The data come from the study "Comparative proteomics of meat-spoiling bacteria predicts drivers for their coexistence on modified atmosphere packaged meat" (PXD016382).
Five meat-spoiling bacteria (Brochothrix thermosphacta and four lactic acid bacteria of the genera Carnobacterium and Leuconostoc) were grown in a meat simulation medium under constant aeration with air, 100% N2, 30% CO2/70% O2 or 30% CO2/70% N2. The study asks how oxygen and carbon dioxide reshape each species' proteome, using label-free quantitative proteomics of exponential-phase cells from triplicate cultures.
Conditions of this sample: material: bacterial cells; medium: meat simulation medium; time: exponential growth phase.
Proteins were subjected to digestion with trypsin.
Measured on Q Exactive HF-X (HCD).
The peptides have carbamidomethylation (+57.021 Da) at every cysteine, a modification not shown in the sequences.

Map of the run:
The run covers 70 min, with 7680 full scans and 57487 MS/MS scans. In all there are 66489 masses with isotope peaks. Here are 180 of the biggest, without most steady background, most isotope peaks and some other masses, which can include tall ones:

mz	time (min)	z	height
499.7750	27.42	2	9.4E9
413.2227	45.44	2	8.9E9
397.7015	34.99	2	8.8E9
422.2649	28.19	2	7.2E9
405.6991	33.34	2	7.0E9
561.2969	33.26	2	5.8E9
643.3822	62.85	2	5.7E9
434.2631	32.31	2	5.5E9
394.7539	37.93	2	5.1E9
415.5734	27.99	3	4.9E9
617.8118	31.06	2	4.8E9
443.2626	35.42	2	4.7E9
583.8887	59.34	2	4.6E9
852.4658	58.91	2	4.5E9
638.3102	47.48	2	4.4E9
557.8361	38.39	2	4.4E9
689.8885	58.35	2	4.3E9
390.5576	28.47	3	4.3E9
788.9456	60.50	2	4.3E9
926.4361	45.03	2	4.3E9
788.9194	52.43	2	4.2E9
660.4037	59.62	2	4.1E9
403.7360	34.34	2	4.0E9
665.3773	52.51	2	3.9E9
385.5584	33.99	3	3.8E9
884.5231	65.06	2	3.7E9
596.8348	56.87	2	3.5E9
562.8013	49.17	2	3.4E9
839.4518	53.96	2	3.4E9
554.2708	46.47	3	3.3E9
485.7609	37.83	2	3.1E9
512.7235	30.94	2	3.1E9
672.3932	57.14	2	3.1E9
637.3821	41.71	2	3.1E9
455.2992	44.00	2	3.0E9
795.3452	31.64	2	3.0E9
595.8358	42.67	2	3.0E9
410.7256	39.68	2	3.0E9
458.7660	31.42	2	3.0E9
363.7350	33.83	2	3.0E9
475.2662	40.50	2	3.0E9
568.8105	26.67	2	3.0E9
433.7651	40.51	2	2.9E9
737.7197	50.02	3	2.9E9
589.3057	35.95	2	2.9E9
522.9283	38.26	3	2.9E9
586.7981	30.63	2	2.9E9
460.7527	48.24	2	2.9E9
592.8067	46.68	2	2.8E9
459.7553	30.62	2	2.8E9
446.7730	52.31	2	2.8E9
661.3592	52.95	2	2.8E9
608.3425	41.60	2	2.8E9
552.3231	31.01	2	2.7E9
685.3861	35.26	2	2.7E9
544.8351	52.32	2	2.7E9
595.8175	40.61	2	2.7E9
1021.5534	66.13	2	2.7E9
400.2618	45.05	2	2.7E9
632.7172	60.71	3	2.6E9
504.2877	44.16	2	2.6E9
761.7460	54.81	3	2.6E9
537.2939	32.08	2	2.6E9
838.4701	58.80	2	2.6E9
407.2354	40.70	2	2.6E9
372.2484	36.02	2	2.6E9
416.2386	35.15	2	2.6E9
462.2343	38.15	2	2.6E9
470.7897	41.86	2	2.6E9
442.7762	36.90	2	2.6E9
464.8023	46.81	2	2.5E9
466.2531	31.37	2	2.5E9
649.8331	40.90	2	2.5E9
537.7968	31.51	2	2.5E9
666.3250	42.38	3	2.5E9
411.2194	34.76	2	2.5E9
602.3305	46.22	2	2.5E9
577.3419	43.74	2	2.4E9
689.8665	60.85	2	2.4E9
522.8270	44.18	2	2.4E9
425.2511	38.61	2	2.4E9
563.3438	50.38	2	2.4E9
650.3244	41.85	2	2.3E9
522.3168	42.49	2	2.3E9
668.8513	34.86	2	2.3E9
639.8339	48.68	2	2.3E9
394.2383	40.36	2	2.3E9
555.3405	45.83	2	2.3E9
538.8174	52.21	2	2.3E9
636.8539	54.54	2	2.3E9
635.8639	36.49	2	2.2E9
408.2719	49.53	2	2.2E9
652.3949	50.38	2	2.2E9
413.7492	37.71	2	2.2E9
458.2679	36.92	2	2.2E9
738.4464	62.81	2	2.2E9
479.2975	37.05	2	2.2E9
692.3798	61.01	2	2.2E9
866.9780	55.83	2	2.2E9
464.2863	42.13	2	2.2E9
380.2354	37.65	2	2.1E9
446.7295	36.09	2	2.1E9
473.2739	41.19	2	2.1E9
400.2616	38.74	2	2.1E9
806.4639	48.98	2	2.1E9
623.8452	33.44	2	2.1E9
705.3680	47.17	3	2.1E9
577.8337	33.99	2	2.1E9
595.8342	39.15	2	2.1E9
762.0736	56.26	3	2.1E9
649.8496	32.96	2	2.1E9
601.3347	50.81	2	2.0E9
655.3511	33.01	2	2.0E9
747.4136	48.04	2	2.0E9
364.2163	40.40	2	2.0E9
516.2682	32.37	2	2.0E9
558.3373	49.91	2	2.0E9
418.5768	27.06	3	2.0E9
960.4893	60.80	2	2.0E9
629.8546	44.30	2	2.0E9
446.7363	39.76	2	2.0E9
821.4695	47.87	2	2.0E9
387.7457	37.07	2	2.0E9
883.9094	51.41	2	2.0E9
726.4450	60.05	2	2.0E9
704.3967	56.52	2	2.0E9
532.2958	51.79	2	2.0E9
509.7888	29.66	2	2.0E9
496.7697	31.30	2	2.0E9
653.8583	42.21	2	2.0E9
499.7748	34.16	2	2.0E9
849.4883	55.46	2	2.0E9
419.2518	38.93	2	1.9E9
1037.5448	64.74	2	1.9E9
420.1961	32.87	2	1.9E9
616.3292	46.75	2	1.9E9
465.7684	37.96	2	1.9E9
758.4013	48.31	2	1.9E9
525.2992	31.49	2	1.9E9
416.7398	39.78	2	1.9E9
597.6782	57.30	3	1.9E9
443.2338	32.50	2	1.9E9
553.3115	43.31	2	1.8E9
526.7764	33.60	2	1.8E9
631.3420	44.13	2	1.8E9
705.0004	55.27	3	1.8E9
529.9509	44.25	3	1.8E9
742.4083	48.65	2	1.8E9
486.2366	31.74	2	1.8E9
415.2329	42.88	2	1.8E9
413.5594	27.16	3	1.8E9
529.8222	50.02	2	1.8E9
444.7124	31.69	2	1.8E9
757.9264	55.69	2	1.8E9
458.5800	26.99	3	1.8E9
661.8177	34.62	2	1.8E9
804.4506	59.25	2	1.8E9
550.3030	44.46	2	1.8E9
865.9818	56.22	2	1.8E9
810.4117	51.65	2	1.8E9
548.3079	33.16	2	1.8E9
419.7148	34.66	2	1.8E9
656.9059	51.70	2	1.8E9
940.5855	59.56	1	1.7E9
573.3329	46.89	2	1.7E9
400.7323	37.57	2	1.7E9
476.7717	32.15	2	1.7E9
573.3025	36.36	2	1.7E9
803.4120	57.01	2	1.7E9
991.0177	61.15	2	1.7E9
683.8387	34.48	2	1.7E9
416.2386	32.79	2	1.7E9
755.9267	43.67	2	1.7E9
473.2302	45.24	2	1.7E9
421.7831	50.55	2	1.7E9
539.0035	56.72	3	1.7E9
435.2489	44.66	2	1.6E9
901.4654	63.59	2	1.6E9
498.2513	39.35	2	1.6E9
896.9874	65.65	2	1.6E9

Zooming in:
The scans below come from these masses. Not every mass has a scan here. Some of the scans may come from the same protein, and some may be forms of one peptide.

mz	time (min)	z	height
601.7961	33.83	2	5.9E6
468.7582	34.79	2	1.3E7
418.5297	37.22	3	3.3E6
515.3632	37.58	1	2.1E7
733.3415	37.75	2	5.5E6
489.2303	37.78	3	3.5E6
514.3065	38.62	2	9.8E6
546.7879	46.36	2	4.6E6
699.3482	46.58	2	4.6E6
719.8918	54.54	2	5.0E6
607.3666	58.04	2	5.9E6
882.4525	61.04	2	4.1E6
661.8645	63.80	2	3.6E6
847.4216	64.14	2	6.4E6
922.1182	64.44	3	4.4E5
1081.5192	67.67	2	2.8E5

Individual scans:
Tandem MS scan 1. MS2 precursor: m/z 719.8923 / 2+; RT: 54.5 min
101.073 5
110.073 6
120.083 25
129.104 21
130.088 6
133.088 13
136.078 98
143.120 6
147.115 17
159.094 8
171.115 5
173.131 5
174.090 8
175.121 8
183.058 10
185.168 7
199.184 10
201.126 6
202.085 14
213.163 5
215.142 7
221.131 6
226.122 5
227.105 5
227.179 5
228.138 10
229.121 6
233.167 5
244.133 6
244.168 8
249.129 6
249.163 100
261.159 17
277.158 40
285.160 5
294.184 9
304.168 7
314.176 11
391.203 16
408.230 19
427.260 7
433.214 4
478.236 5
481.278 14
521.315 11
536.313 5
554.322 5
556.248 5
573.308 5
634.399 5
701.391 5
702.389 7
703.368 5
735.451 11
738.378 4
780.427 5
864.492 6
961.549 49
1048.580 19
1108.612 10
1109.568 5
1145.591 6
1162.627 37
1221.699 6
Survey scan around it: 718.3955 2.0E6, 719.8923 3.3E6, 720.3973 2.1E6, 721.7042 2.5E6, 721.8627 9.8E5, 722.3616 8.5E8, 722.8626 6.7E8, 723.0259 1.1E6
Possible identities: {"YLNSPETLLFNK": "near certain, 99%"}
Matched peaks: 147.115 = y1 | 261.159 = y2 | 408.230 = y3 | 521.315 = y4 | 634.399 = y5 | 735.451 = y6 | 864.492 = y7 | 961.549 = y8 | 481.278 = y8(2+) | 1048.580 = y9 | 1162.627 = y10 | 277.158 = b2 | 391.203 = b3 | 478.236 = b4 | 129.104 = y1-H2O | 130.088 = y1-NH3 | 244.133 = y2-NH3 | 1145.591 = y10-NH3 | 573.308 = y10-NH3(2+) | 249.163 = a2 | 174.090 = int. NS-CO | 199.184 = int. LL-CO | 202.085 = int. NS | 215.142 = int. TL | 227.105 = int. PE | 227.179 = int. LL | 228.138 = int. LN | 554.322 = int. PETLL | 120.083 = F immonium | 136.078 = Y immonium

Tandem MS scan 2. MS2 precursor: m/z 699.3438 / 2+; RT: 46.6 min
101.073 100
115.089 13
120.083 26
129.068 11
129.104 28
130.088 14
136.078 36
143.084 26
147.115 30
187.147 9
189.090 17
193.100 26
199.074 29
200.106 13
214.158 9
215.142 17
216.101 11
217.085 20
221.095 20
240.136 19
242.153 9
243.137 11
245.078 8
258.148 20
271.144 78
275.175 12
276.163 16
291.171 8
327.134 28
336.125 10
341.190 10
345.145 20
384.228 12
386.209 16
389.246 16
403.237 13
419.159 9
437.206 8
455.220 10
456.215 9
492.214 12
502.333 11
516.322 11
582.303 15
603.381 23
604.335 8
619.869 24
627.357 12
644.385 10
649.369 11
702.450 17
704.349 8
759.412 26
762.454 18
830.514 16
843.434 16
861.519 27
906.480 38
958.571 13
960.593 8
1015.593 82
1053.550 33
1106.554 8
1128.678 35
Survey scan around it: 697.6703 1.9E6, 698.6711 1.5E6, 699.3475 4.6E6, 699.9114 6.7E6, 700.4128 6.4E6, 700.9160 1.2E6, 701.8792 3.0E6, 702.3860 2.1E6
Possible identities: {"DTQFFDQIQQK": "very likely, 90%"}
Matched peaks: 147.115 = y1 | 275.175 = y2 | 403.237 = y3 | 516.322 = y4 | 644.385 = y5 | 759.412 = y6 | 906.480 = y7 | 1053.550 = y8 | 217.085 = b2 | 345.145 = b3 | 492.214 = b4 | 129.104 = y1-H2O | 130.088 = y1-NH3 | 258.148 = y2-NH3 | 386.209 = y3-NH3 | 627.357 = y5-NH3 | 582.303 = y9-H2O(2+) | 199.074 = b2-H2O | 327.134 = b3-H2O | 189.090 = a2 | 101.073 = Q immonium | 120.083 = F immonium
Another precursor seems to contribute: AAQLGQQVTLIEK/2 at m/z 699.91, with 143.084 = b2 | 271.144 = b3 | 384.228 = b4 | 389.246 = y3 | 502.333 = y4 | 603.381 = y5 | 702.450 = y6 | 830.514 = y7 | 958.571 = y8 | 1015.593 = y9 | 1128.678 = y10

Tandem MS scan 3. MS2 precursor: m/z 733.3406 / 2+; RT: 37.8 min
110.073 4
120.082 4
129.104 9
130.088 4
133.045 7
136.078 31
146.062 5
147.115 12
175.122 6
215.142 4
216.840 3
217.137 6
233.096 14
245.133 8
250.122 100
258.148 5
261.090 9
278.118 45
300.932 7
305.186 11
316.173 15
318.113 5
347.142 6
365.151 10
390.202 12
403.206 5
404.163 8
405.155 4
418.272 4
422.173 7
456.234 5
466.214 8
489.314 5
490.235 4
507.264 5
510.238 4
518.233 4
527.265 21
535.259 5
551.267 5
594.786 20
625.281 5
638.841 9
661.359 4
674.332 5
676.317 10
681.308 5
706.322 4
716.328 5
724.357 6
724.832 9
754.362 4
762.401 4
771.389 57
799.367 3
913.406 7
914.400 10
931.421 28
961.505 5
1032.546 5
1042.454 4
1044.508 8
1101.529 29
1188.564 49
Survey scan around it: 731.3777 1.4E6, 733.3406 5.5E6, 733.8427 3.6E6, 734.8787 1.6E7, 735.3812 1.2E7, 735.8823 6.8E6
Possible identities: {"NYSGLCPFHNEK": "near certain, 99%"}
Matched peaks: 147.115 = y1 | 390.202 = y3 | 527.265 = y4 | 674.332 = y5 | 771.389 = y6 | 931.421 = y7 | 466.214 = y7(2+) | 1044.508 = y8 | 1101.529 = y9 | 551.267 = y9(2+) | 1188.564 = y10 | 594.786 = y10(2+) | 676.317 = y11(2+) | 278.118 = b2 | 365.151 = b3 | 422.173 = b4 | 535.259 = b5 | 129.104 = y1-H2O | 130.088 = y1-NH3 | 258.148 = y2-H2O | 510.238 = y4-NH3 | 754.362 = y6-NH3 | 913.406 = y7-H2O | 914.400 = y7-NH3 | 261.090 = b2-NH3 | 347.142 = b3-H2O | 404.163 = b4-H2O | 518.233 = b5-NH3 | 250.122 = a2 | 507.264 = a5 | 724.832 = precursor-NH3(2+) | 217.137 = int. PF-CO | 245.133 = int. PF | 625.281 = int. PFHNE | 110.073 = H immonium | 120.082 = F immonium | 133.045 = C(cam) immonium | 136.078 = Y immonium

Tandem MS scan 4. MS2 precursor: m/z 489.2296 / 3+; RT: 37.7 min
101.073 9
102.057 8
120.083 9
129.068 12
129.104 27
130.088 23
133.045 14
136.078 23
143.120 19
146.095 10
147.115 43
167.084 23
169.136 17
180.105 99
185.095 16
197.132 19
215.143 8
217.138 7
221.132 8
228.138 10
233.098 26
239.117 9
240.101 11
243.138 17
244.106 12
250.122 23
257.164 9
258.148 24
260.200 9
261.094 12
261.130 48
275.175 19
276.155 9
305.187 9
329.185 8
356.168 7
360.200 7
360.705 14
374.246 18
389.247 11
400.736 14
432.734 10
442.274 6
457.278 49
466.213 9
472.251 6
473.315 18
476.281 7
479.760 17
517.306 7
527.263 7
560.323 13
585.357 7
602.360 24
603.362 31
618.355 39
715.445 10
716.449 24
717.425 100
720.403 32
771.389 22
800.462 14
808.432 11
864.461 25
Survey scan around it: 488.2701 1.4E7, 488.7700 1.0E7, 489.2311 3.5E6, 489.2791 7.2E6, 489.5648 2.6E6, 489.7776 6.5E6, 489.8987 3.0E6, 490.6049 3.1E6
Same neutral mass as scan 3, in a different charge state and at about the same time. Recurring here: scan 3's y1, y4, y6 and y7(2+).
Possible identities: {"NYSGLCPFHNEK": "very likely, 90%"}
Matched peaks: 147.115 = y1 | 276.155 = y2 | 527.263 = y4 | 771.389 = y6 | 466.213 = y7(2+) | 129.104 = y1-H2O | 130.088 = y1-NH3 | 258.148 = y2-H2O | 261.094 = b2-NH3 | 250.122 = a2 | 102.057 = E immonium | 120.083 = F immonium | 133.045 = C(cam) immonium | 136.078 = Y immonium

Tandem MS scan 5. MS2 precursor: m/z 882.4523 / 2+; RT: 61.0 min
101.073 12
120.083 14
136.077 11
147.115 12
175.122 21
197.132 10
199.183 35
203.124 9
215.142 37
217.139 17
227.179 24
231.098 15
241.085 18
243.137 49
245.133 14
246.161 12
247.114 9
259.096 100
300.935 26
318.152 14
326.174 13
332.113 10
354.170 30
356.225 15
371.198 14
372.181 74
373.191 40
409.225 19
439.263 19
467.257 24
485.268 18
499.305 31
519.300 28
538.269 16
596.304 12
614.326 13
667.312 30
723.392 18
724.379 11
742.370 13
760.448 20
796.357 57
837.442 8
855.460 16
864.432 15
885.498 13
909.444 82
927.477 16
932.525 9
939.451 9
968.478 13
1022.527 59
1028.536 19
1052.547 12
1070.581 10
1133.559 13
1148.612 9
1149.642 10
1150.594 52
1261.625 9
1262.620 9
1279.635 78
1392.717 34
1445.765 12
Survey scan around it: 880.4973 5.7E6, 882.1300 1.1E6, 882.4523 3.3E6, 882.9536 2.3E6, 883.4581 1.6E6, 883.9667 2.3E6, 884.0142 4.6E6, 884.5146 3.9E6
Possible identities: {"EEIIEQLLEEEYAR": "near certain, 99%"}
Matched peaks: 175.122 = y1 | 246.161 = y2 | 409.225 = y3 | 538.269 = y4 | 667.312 = y5 | 796.357 = y6 | 909.444 = y7 | 1022.527 = y8 | 1150.594 = y9 | 1279.635 = y10 | 1392.717 = y11 | 259.096 = b2 | 372.181 = b3 | 485.268 = b4 | 742.370 = b6 | 855.460 = b7 | 1133.559 = y9-NH3 | 1261.625 = y10-H2O | 1262.620 = y10-NH3 | 241.085 = b2-H2O | 354.170 = b3-H2O | 467.257 = b4-H2O | 596.304 = b5-H2O | 837.442 = b7-H2O | 231.098 = a2 | 199.183 = int. II-CO | 215.142 = int. EI-CO | 227.179 = int. II | 243.137 = int. EI | 356.225 = int. EII | 371.198 = int. IEQ | 101.073 = Q immonium | 136.077 = Y immonium

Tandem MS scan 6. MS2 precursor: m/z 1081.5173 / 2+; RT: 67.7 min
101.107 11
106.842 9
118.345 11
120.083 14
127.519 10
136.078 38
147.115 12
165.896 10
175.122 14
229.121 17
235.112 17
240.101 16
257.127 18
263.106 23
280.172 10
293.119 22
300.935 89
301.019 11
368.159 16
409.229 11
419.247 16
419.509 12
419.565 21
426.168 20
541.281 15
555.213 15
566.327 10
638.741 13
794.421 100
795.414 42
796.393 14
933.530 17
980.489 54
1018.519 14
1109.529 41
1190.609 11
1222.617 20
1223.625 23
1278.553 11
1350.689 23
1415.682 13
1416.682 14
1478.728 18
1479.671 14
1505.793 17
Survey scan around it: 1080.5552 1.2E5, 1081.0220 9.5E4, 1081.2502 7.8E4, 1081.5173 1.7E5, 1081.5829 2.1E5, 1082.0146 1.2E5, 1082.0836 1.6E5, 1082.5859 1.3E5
Possible identities: {"DFYEQQQIEWPMFLMR at M+1": "near certain, 99%"}
Matched peaks: 175.122 = y1 | 419.247 = y3 | 566.327 = y4 | 794.421 = y6 | 980.489 = y7 | 1109.529 = y8 | 1222.617 = y9 | 1350.689 = y10 | 1478.728 = y11 | 263.106 = b2 | 426.168 = b3 | 555.213 = b4 | 235.112 = a2 | 257.127 = int. QQ | 120.083 = F immonium | 136.078 = Y immonium | 1223.625 = y9+i

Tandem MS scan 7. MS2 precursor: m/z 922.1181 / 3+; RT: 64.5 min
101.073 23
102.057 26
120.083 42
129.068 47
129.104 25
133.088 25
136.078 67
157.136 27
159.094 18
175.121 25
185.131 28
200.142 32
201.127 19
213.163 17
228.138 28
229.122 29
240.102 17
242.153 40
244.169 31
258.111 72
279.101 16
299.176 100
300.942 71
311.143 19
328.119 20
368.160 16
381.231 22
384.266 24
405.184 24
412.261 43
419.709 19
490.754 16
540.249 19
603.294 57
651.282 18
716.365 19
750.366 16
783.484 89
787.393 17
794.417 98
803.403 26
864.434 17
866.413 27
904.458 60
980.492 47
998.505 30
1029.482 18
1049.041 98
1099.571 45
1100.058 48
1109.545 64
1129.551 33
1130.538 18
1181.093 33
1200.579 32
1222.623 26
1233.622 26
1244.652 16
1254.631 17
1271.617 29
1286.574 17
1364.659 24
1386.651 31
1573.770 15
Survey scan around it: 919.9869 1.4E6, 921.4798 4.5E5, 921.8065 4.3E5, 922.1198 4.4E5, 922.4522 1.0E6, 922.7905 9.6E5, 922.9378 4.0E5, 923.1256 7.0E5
Possible identities: {"GAEAFKDFYEQQQIEWPMFLMR": "very likely, 90%"}
Matched peaks: 175.121 = y1 | 794.417 = y6 | 980.492 = y7 | 490.754 = y7(2+) | 1109.545 = y8 | 1222.623 = y9 | 129.068 = b2 | 258.111 = b3 | 866.413 = b8 | 1029.482 = b9 | 1286.574 = b11 | 603.294 = y9-NH3(2+) | 240.102 = b3-H2O | 311.143 = b4-H2O | 101.073 = a2 | 102.057 = E immonium | 120.083 = F immonium | 136.078 = Y immonium | 159.094 = W immonium

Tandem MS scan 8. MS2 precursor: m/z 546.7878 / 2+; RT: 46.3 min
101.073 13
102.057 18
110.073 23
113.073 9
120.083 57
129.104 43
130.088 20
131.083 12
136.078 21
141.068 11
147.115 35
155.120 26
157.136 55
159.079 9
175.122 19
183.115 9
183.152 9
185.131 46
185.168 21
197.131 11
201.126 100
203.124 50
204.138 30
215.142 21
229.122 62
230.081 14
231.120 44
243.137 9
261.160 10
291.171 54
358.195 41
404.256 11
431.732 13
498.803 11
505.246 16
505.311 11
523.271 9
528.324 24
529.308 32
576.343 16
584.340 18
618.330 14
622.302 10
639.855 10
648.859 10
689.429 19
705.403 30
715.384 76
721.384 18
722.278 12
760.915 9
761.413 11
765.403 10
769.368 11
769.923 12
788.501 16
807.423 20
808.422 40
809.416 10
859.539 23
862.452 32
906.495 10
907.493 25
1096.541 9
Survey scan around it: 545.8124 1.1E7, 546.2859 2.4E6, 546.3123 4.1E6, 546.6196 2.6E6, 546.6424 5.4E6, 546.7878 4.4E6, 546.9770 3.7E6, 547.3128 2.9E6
Possible identities: {"VMFPITNDR": "very likely, 90%"}
Matched peaks: 175.122 = y1 | 505.246 = y4 | 618.330 = y5 | 715.384 = y6 | 358.195 = y6(2+) | 862.452 = y7 | 431.732 = y7(2+) | 231.120 = b2 | 203.124 = a2 | 120.083 = F immonium
Another precursor seems to contribute: VELENGHAVLATISGK/3 at m/z 546.64, with 147.115 = y1 | 204.138 = y2 | 229.122 = b2 | 291.171 = y3 | 404.256 = y4 | 576.343 = y6 | 689.429 = y7 | 788.501 = y8 | 859.539 = y9

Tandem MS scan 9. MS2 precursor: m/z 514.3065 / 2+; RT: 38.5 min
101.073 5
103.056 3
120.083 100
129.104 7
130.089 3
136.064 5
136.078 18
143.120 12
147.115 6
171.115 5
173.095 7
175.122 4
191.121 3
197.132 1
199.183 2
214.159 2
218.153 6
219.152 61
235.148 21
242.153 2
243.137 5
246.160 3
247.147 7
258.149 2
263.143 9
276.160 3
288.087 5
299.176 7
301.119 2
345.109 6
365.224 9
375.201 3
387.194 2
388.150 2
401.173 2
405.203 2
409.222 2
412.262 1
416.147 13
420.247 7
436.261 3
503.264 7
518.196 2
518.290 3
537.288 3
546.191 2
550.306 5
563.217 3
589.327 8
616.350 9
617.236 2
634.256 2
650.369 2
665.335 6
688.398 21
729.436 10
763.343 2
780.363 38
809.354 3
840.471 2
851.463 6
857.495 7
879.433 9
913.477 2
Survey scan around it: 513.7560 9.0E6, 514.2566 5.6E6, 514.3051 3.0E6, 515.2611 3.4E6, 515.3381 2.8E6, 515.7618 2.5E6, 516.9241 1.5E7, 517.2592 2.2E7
Possible identities: {"AVQLIQEAR": "very likely, 90%"}
Matched peaks: 175.122 = y1 | 246.160 = y2 | 375.201 = y3 | 503.264 = y4 | 616.350 = y5 | 729.436 = y6 | 365.224 = y6(2+) | 857.495 = y7 | 171.115 = b2 | 299.176 = b3 | 412.262 = b4 | 840.471 = y7-NH3 | 420.247 = y7-H2O(2+) | 143.120 = a2 | 101.073 = Q immonium
Another precursor seems to contribute: FVDDNAFAK/2 at m/z 513.76, with 147.115 = y1 | 218.153 = y2 | 247.147 = b2 | 436.261 = y4 | 550.306 = y5 | 665.335 = y6 | 780.363 = y7 | 809.354 = b7 | 879.433 = y8

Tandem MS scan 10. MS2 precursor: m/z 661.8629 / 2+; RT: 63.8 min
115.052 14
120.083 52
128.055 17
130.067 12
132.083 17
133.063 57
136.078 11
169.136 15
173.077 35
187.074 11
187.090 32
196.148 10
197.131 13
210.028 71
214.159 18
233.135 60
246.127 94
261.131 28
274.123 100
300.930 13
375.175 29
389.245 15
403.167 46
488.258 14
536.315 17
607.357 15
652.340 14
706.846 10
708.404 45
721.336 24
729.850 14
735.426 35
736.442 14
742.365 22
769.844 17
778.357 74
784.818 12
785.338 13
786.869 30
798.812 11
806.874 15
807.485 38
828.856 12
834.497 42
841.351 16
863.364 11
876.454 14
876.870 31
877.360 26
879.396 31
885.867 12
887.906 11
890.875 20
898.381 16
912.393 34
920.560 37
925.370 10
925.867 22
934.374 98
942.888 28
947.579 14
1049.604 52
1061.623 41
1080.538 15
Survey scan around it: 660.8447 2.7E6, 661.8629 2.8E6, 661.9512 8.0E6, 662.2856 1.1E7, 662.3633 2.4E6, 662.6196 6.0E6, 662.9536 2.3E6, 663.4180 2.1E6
Possible identities: {"SWELVTAFLEK": "near certain, 99%"}
Matched peaks: 389.245 = y3 | 536.315 = y4 | 607.357 = y5 | 708.404 = y6 | 920.560 = y8 | 1049.604 = y9 | 274.123 = b2 | 403.167 = b3 | 246.127 = a2 | 375.175 = a3 | 120.083 = F immonium

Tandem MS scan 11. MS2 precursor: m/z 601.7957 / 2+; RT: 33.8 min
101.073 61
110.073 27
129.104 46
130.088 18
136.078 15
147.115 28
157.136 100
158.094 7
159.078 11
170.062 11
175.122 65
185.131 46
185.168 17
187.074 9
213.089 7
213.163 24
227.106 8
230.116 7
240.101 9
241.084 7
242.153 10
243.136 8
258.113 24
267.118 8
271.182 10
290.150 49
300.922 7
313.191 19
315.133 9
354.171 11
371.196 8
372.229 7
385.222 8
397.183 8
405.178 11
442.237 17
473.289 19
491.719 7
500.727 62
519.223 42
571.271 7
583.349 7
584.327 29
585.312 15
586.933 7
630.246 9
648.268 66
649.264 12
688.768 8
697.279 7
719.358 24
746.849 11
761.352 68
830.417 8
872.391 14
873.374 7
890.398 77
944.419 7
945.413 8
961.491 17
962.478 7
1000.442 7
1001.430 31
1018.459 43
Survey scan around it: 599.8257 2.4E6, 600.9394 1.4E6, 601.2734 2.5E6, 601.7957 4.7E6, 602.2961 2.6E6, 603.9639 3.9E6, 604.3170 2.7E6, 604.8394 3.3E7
Possible identities: {"ALQELENDDR": "near certain, 99%"}
Matched peaks: 175.122 = y1 | 290.150 = y2 | 405.178 = y3 | 519.223 = y4 | 648.268 = y5 | 761.352 = y6 | 890.398 = y7 | 1018.459 = y8 | 185.131 = b2 | 313.191 = b3 | 442.237 = b4 | 158.094 = y1-NH3 | 872.391 = y7-H2O | 873.374 = y7-NH3 | 1000.442 = y8-H2O | 1001.430 = y8-NH3 | 500.727 = y8-H2O(2+) | 157.136 = a2 | 230.116 = int. QE-CO | 240.101 = int. QE-H2O | 242.153 = int. LQ | 243.136 = int. EL | 258.113 = int. QE | 371.196 = int. LQE | 101.073 = Q immonium

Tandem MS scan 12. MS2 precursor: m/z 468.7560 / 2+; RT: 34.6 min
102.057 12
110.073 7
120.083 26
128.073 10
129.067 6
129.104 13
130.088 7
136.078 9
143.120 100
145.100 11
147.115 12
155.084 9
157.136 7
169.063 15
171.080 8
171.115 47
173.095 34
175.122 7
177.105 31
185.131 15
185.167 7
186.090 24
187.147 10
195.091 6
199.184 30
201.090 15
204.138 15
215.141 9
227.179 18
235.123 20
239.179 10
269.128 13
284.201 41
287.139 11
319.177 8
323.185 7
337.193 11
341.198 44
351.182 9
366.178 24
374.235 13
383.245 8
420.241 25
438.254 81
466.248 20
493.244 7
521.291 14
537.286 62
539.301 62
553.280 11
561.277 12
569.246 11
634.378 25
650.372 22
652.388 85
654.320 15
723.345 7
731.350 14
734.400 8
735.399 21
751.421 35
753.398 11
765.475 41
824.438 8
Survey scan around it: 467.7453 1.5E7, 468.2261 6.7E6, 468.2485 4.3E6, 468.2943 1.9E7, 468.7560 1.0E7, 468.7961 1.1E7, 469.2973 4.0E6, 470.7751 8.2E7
Possible identities: {"GQTIAFSGR": "near certain, 99%"}
Matched peaks: 175.122 = y1 | 319.177 = y3 | 466.248 = y4 | 537.286 = y5 | 650.372 = y6 | 751.421 = y7 | 186.090 = b2 | 287.139 = b3 | 734.400 = y7-NH3 | 169.063 = b2-NH3 | 269.128 = b3-H2O | 120.083 = F immonium
Another precursor seems to contribute: GLILTPHGK/2 at m/z 468.29, with 147.115 = y1 | 171.115 = b2 | 204.138 = y2 | 284.201 = b3 | 341.198 = y3 | 438.254 = y4 | 539.301 = y5 | 652.388 = y6 | 765.475 = y7

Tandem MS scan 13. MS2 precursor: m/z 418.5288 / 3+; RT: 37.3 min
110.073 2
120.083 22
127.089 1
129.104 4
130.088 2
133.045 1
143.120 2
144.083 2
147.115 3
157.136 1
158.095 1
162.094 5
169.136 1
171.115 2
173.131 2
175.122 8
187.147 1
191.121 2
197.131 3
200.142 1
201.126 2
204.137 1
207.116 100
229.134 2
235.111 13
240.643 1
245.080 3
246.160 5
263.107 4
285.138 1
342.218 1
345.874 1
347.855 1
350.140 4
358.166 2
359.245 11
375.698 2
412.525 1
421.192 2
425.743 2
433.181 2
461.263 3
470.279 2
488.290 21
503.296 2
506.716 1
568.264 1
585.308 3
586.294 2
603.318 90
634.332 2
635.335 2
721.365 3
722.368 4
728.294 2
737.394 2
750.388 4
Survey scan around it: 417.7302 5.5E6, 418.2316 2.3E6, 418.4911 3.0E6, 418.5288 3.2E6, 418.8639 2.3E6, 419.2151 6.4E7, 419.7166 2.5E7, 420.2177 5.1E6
Possible identities: {"QIFHCFGCGK": "very likely, 90%"}
Matched peaks: 147.115 = y1 | 204.137 = y2 | 421.192 = y4 | 568.264 = y5 | 728.294 = y6 | 433.181 = y7(2+) | 506.716 = y8(2+) | 129.104 = y1-H2O | 130.088 = y1-NH3 | 412.525 = precursor-H2O(3+) | 110.073 = H immonium | 120.083 = F immonium | 133.045 = C(cam) immonium

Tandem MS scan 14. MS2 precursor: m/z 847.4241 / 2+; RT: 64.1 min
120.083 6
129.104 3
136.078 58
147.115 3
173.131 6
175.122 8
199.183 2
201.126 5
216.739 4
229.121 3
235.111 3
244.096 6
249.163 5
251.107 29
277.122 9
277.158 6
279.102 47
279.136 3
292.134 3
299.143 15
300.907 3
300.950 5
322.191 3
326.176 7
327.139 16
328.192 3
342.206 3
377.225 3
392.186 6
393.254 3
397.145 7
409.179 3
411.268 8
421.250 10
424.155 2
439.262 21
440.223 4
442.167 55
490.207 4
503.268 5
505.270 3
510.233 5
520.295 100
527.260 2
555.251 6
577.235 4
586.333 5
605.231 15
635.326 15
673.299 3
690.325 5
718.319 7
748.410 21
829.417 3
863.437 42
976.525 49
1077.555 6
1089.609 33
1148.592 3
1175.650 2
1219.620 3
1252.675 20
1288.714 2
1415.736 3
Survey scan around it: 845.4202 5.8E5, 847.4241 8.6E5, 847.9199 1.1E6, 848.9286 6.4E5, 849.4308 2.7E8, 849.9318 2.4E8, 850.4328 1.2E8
Possible identities: {"DYYYLLDLDPTFR": "near certain, 99%"}
Matched peaks: 175.122 = y1 | 322.191 = y2 | 520.295 = y4 | 635.326 = y5 | 748.410 = y6 | 863.437 = y7 | 976.525 = y8 | 1089.609 = y9 | 1252.675 = y10 | 1415.736 = y11 | 279.102 = b2 | 442.167 = b3 | 605.231 = b4 | 718.319 = b5 | 503.268 = y4-NH3 | 424.155 = b3-H2O | 251.107 = a2 | 577.235 = a4 | 690.325 = a5 | 201.126 = int. LD-CO | 229.121 = int. LD | 249.163 = int. YL-CO | 277.158 = int. YL | 299.143 = int. YY-CO | 326.176 = int. LDP | 327.139 = int. YY | 342.206 = int. LLD | 440.223 = int. YYL | 490.207 = int. YYY | 505.270 = int. YLLD | 120.083 = F immonium | 136.078 = Y immonium

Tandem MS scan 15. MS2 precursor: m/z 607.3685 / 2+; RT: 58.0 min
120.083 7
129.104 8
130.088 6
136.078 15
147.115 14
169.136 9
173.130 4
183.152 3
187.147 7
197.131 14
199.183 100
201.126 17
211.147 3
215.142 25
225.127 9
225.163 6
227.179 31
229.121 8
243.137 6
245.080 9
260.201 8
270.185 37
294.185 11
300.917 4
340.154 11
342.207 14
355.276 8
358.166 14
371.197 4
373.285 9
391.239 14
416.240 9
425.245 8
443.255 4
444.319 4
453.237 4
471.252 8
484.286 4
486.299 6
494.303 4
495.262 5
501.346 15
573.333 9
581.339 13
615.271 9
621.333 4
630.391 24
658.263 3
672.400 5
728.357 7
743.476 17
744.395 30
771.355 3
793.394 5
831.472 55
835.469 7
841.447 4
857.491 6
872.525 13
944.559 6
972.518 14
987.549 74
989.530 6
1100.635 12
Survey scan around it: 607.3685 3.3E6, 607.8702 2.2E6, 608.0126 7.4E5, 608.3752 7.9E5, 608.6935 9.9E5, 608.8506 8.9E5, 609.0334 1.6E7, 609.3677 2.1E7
Possible identities: {"LLDEIEGALLK": "very likely, 90%"}
Matched peaks: 147.115 = y1 | 260.201 = y2 | 373.285 = y3 | 501.346 = y5 | 630.391 = y6 | 743.476 = y7 | 872.525 = y8 | 987.549 = y9 | 1100.635 = y10 | 227.179 = b2 | 342.207 = b3 | 471.252 = b4 | 841.447 = b8 | 129.104 = y1-H2O | 130.088 = y1-NH3 | 355.276 = y3-H2O | 453.237 = b4-H2O | 199.183 = a2 | 443.255 = a4 | 201.126 = int. LD-CO | 229.121 = int. LD | 245.080 = int. DE | 371.197 = int. IEGA
Another precursor seems to contribute: ELDIYSSIFK/2 at m/z 607.83, with 243.137 = b2 | 294.185 = y2 | 358.166 = b3 | 494.303 = y4 | 581.339 = y5 | 857.491 = y7 | 972.518 = y8

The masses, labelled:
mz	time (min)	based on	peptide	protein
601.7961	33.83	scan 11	ALQELENDDR	Uncharacterized protein (A0A1D2KP58)
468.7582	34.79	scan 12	GQTIAFSGR	dnaG
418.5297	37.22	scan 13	QIFHCFGCGK	dnaG
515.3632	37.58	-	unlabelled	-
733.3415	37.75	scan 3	NYSGLCPFHNEK	dnaG
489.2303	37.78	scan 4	NYSGLCPFHNEK	dnaG
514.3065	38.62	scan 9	AVQLIQEAR	dnaG
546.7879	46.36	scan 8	VMFPITNDR	dnaG
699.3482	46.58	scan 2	DTQFFDQIQQK	dnaG
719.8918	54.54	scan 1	YLNSPETLLFNK	dnaG
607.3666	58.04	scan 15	LLDEIEGALLK	addA
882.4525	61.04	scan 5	EEIIEQLLEEEYAR	addA
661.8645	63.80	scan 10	SWELVTAFLEK	dnaG
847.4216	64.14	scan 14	DYYYLLDLDPTFR	addA
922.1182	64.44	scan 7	GAEAFKDFYEQQQIEWPMFLMR	dnaG
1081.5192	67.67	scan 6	DFYEQQQIEWPMFLMR at M+1	dnaG

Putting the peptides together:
- Scans 1, 2, 3, 4, 6, 7, 8, 9, 10, 12 and 13: 10 peptides of DNA primase (dnaG, A0A2X0PY11). These scans cover residues 35-46, 57-66, 172-182, 212-229, 239-250, 330-338, 361-382 and 479-489 of its 605 residues.
- Scans 5, 14 and 15: 3 peptides of ATP-dependent helicase/nuclease subunit A (addA, A0A291KE63). These scans cover residues 134-171 of its 1243 residues.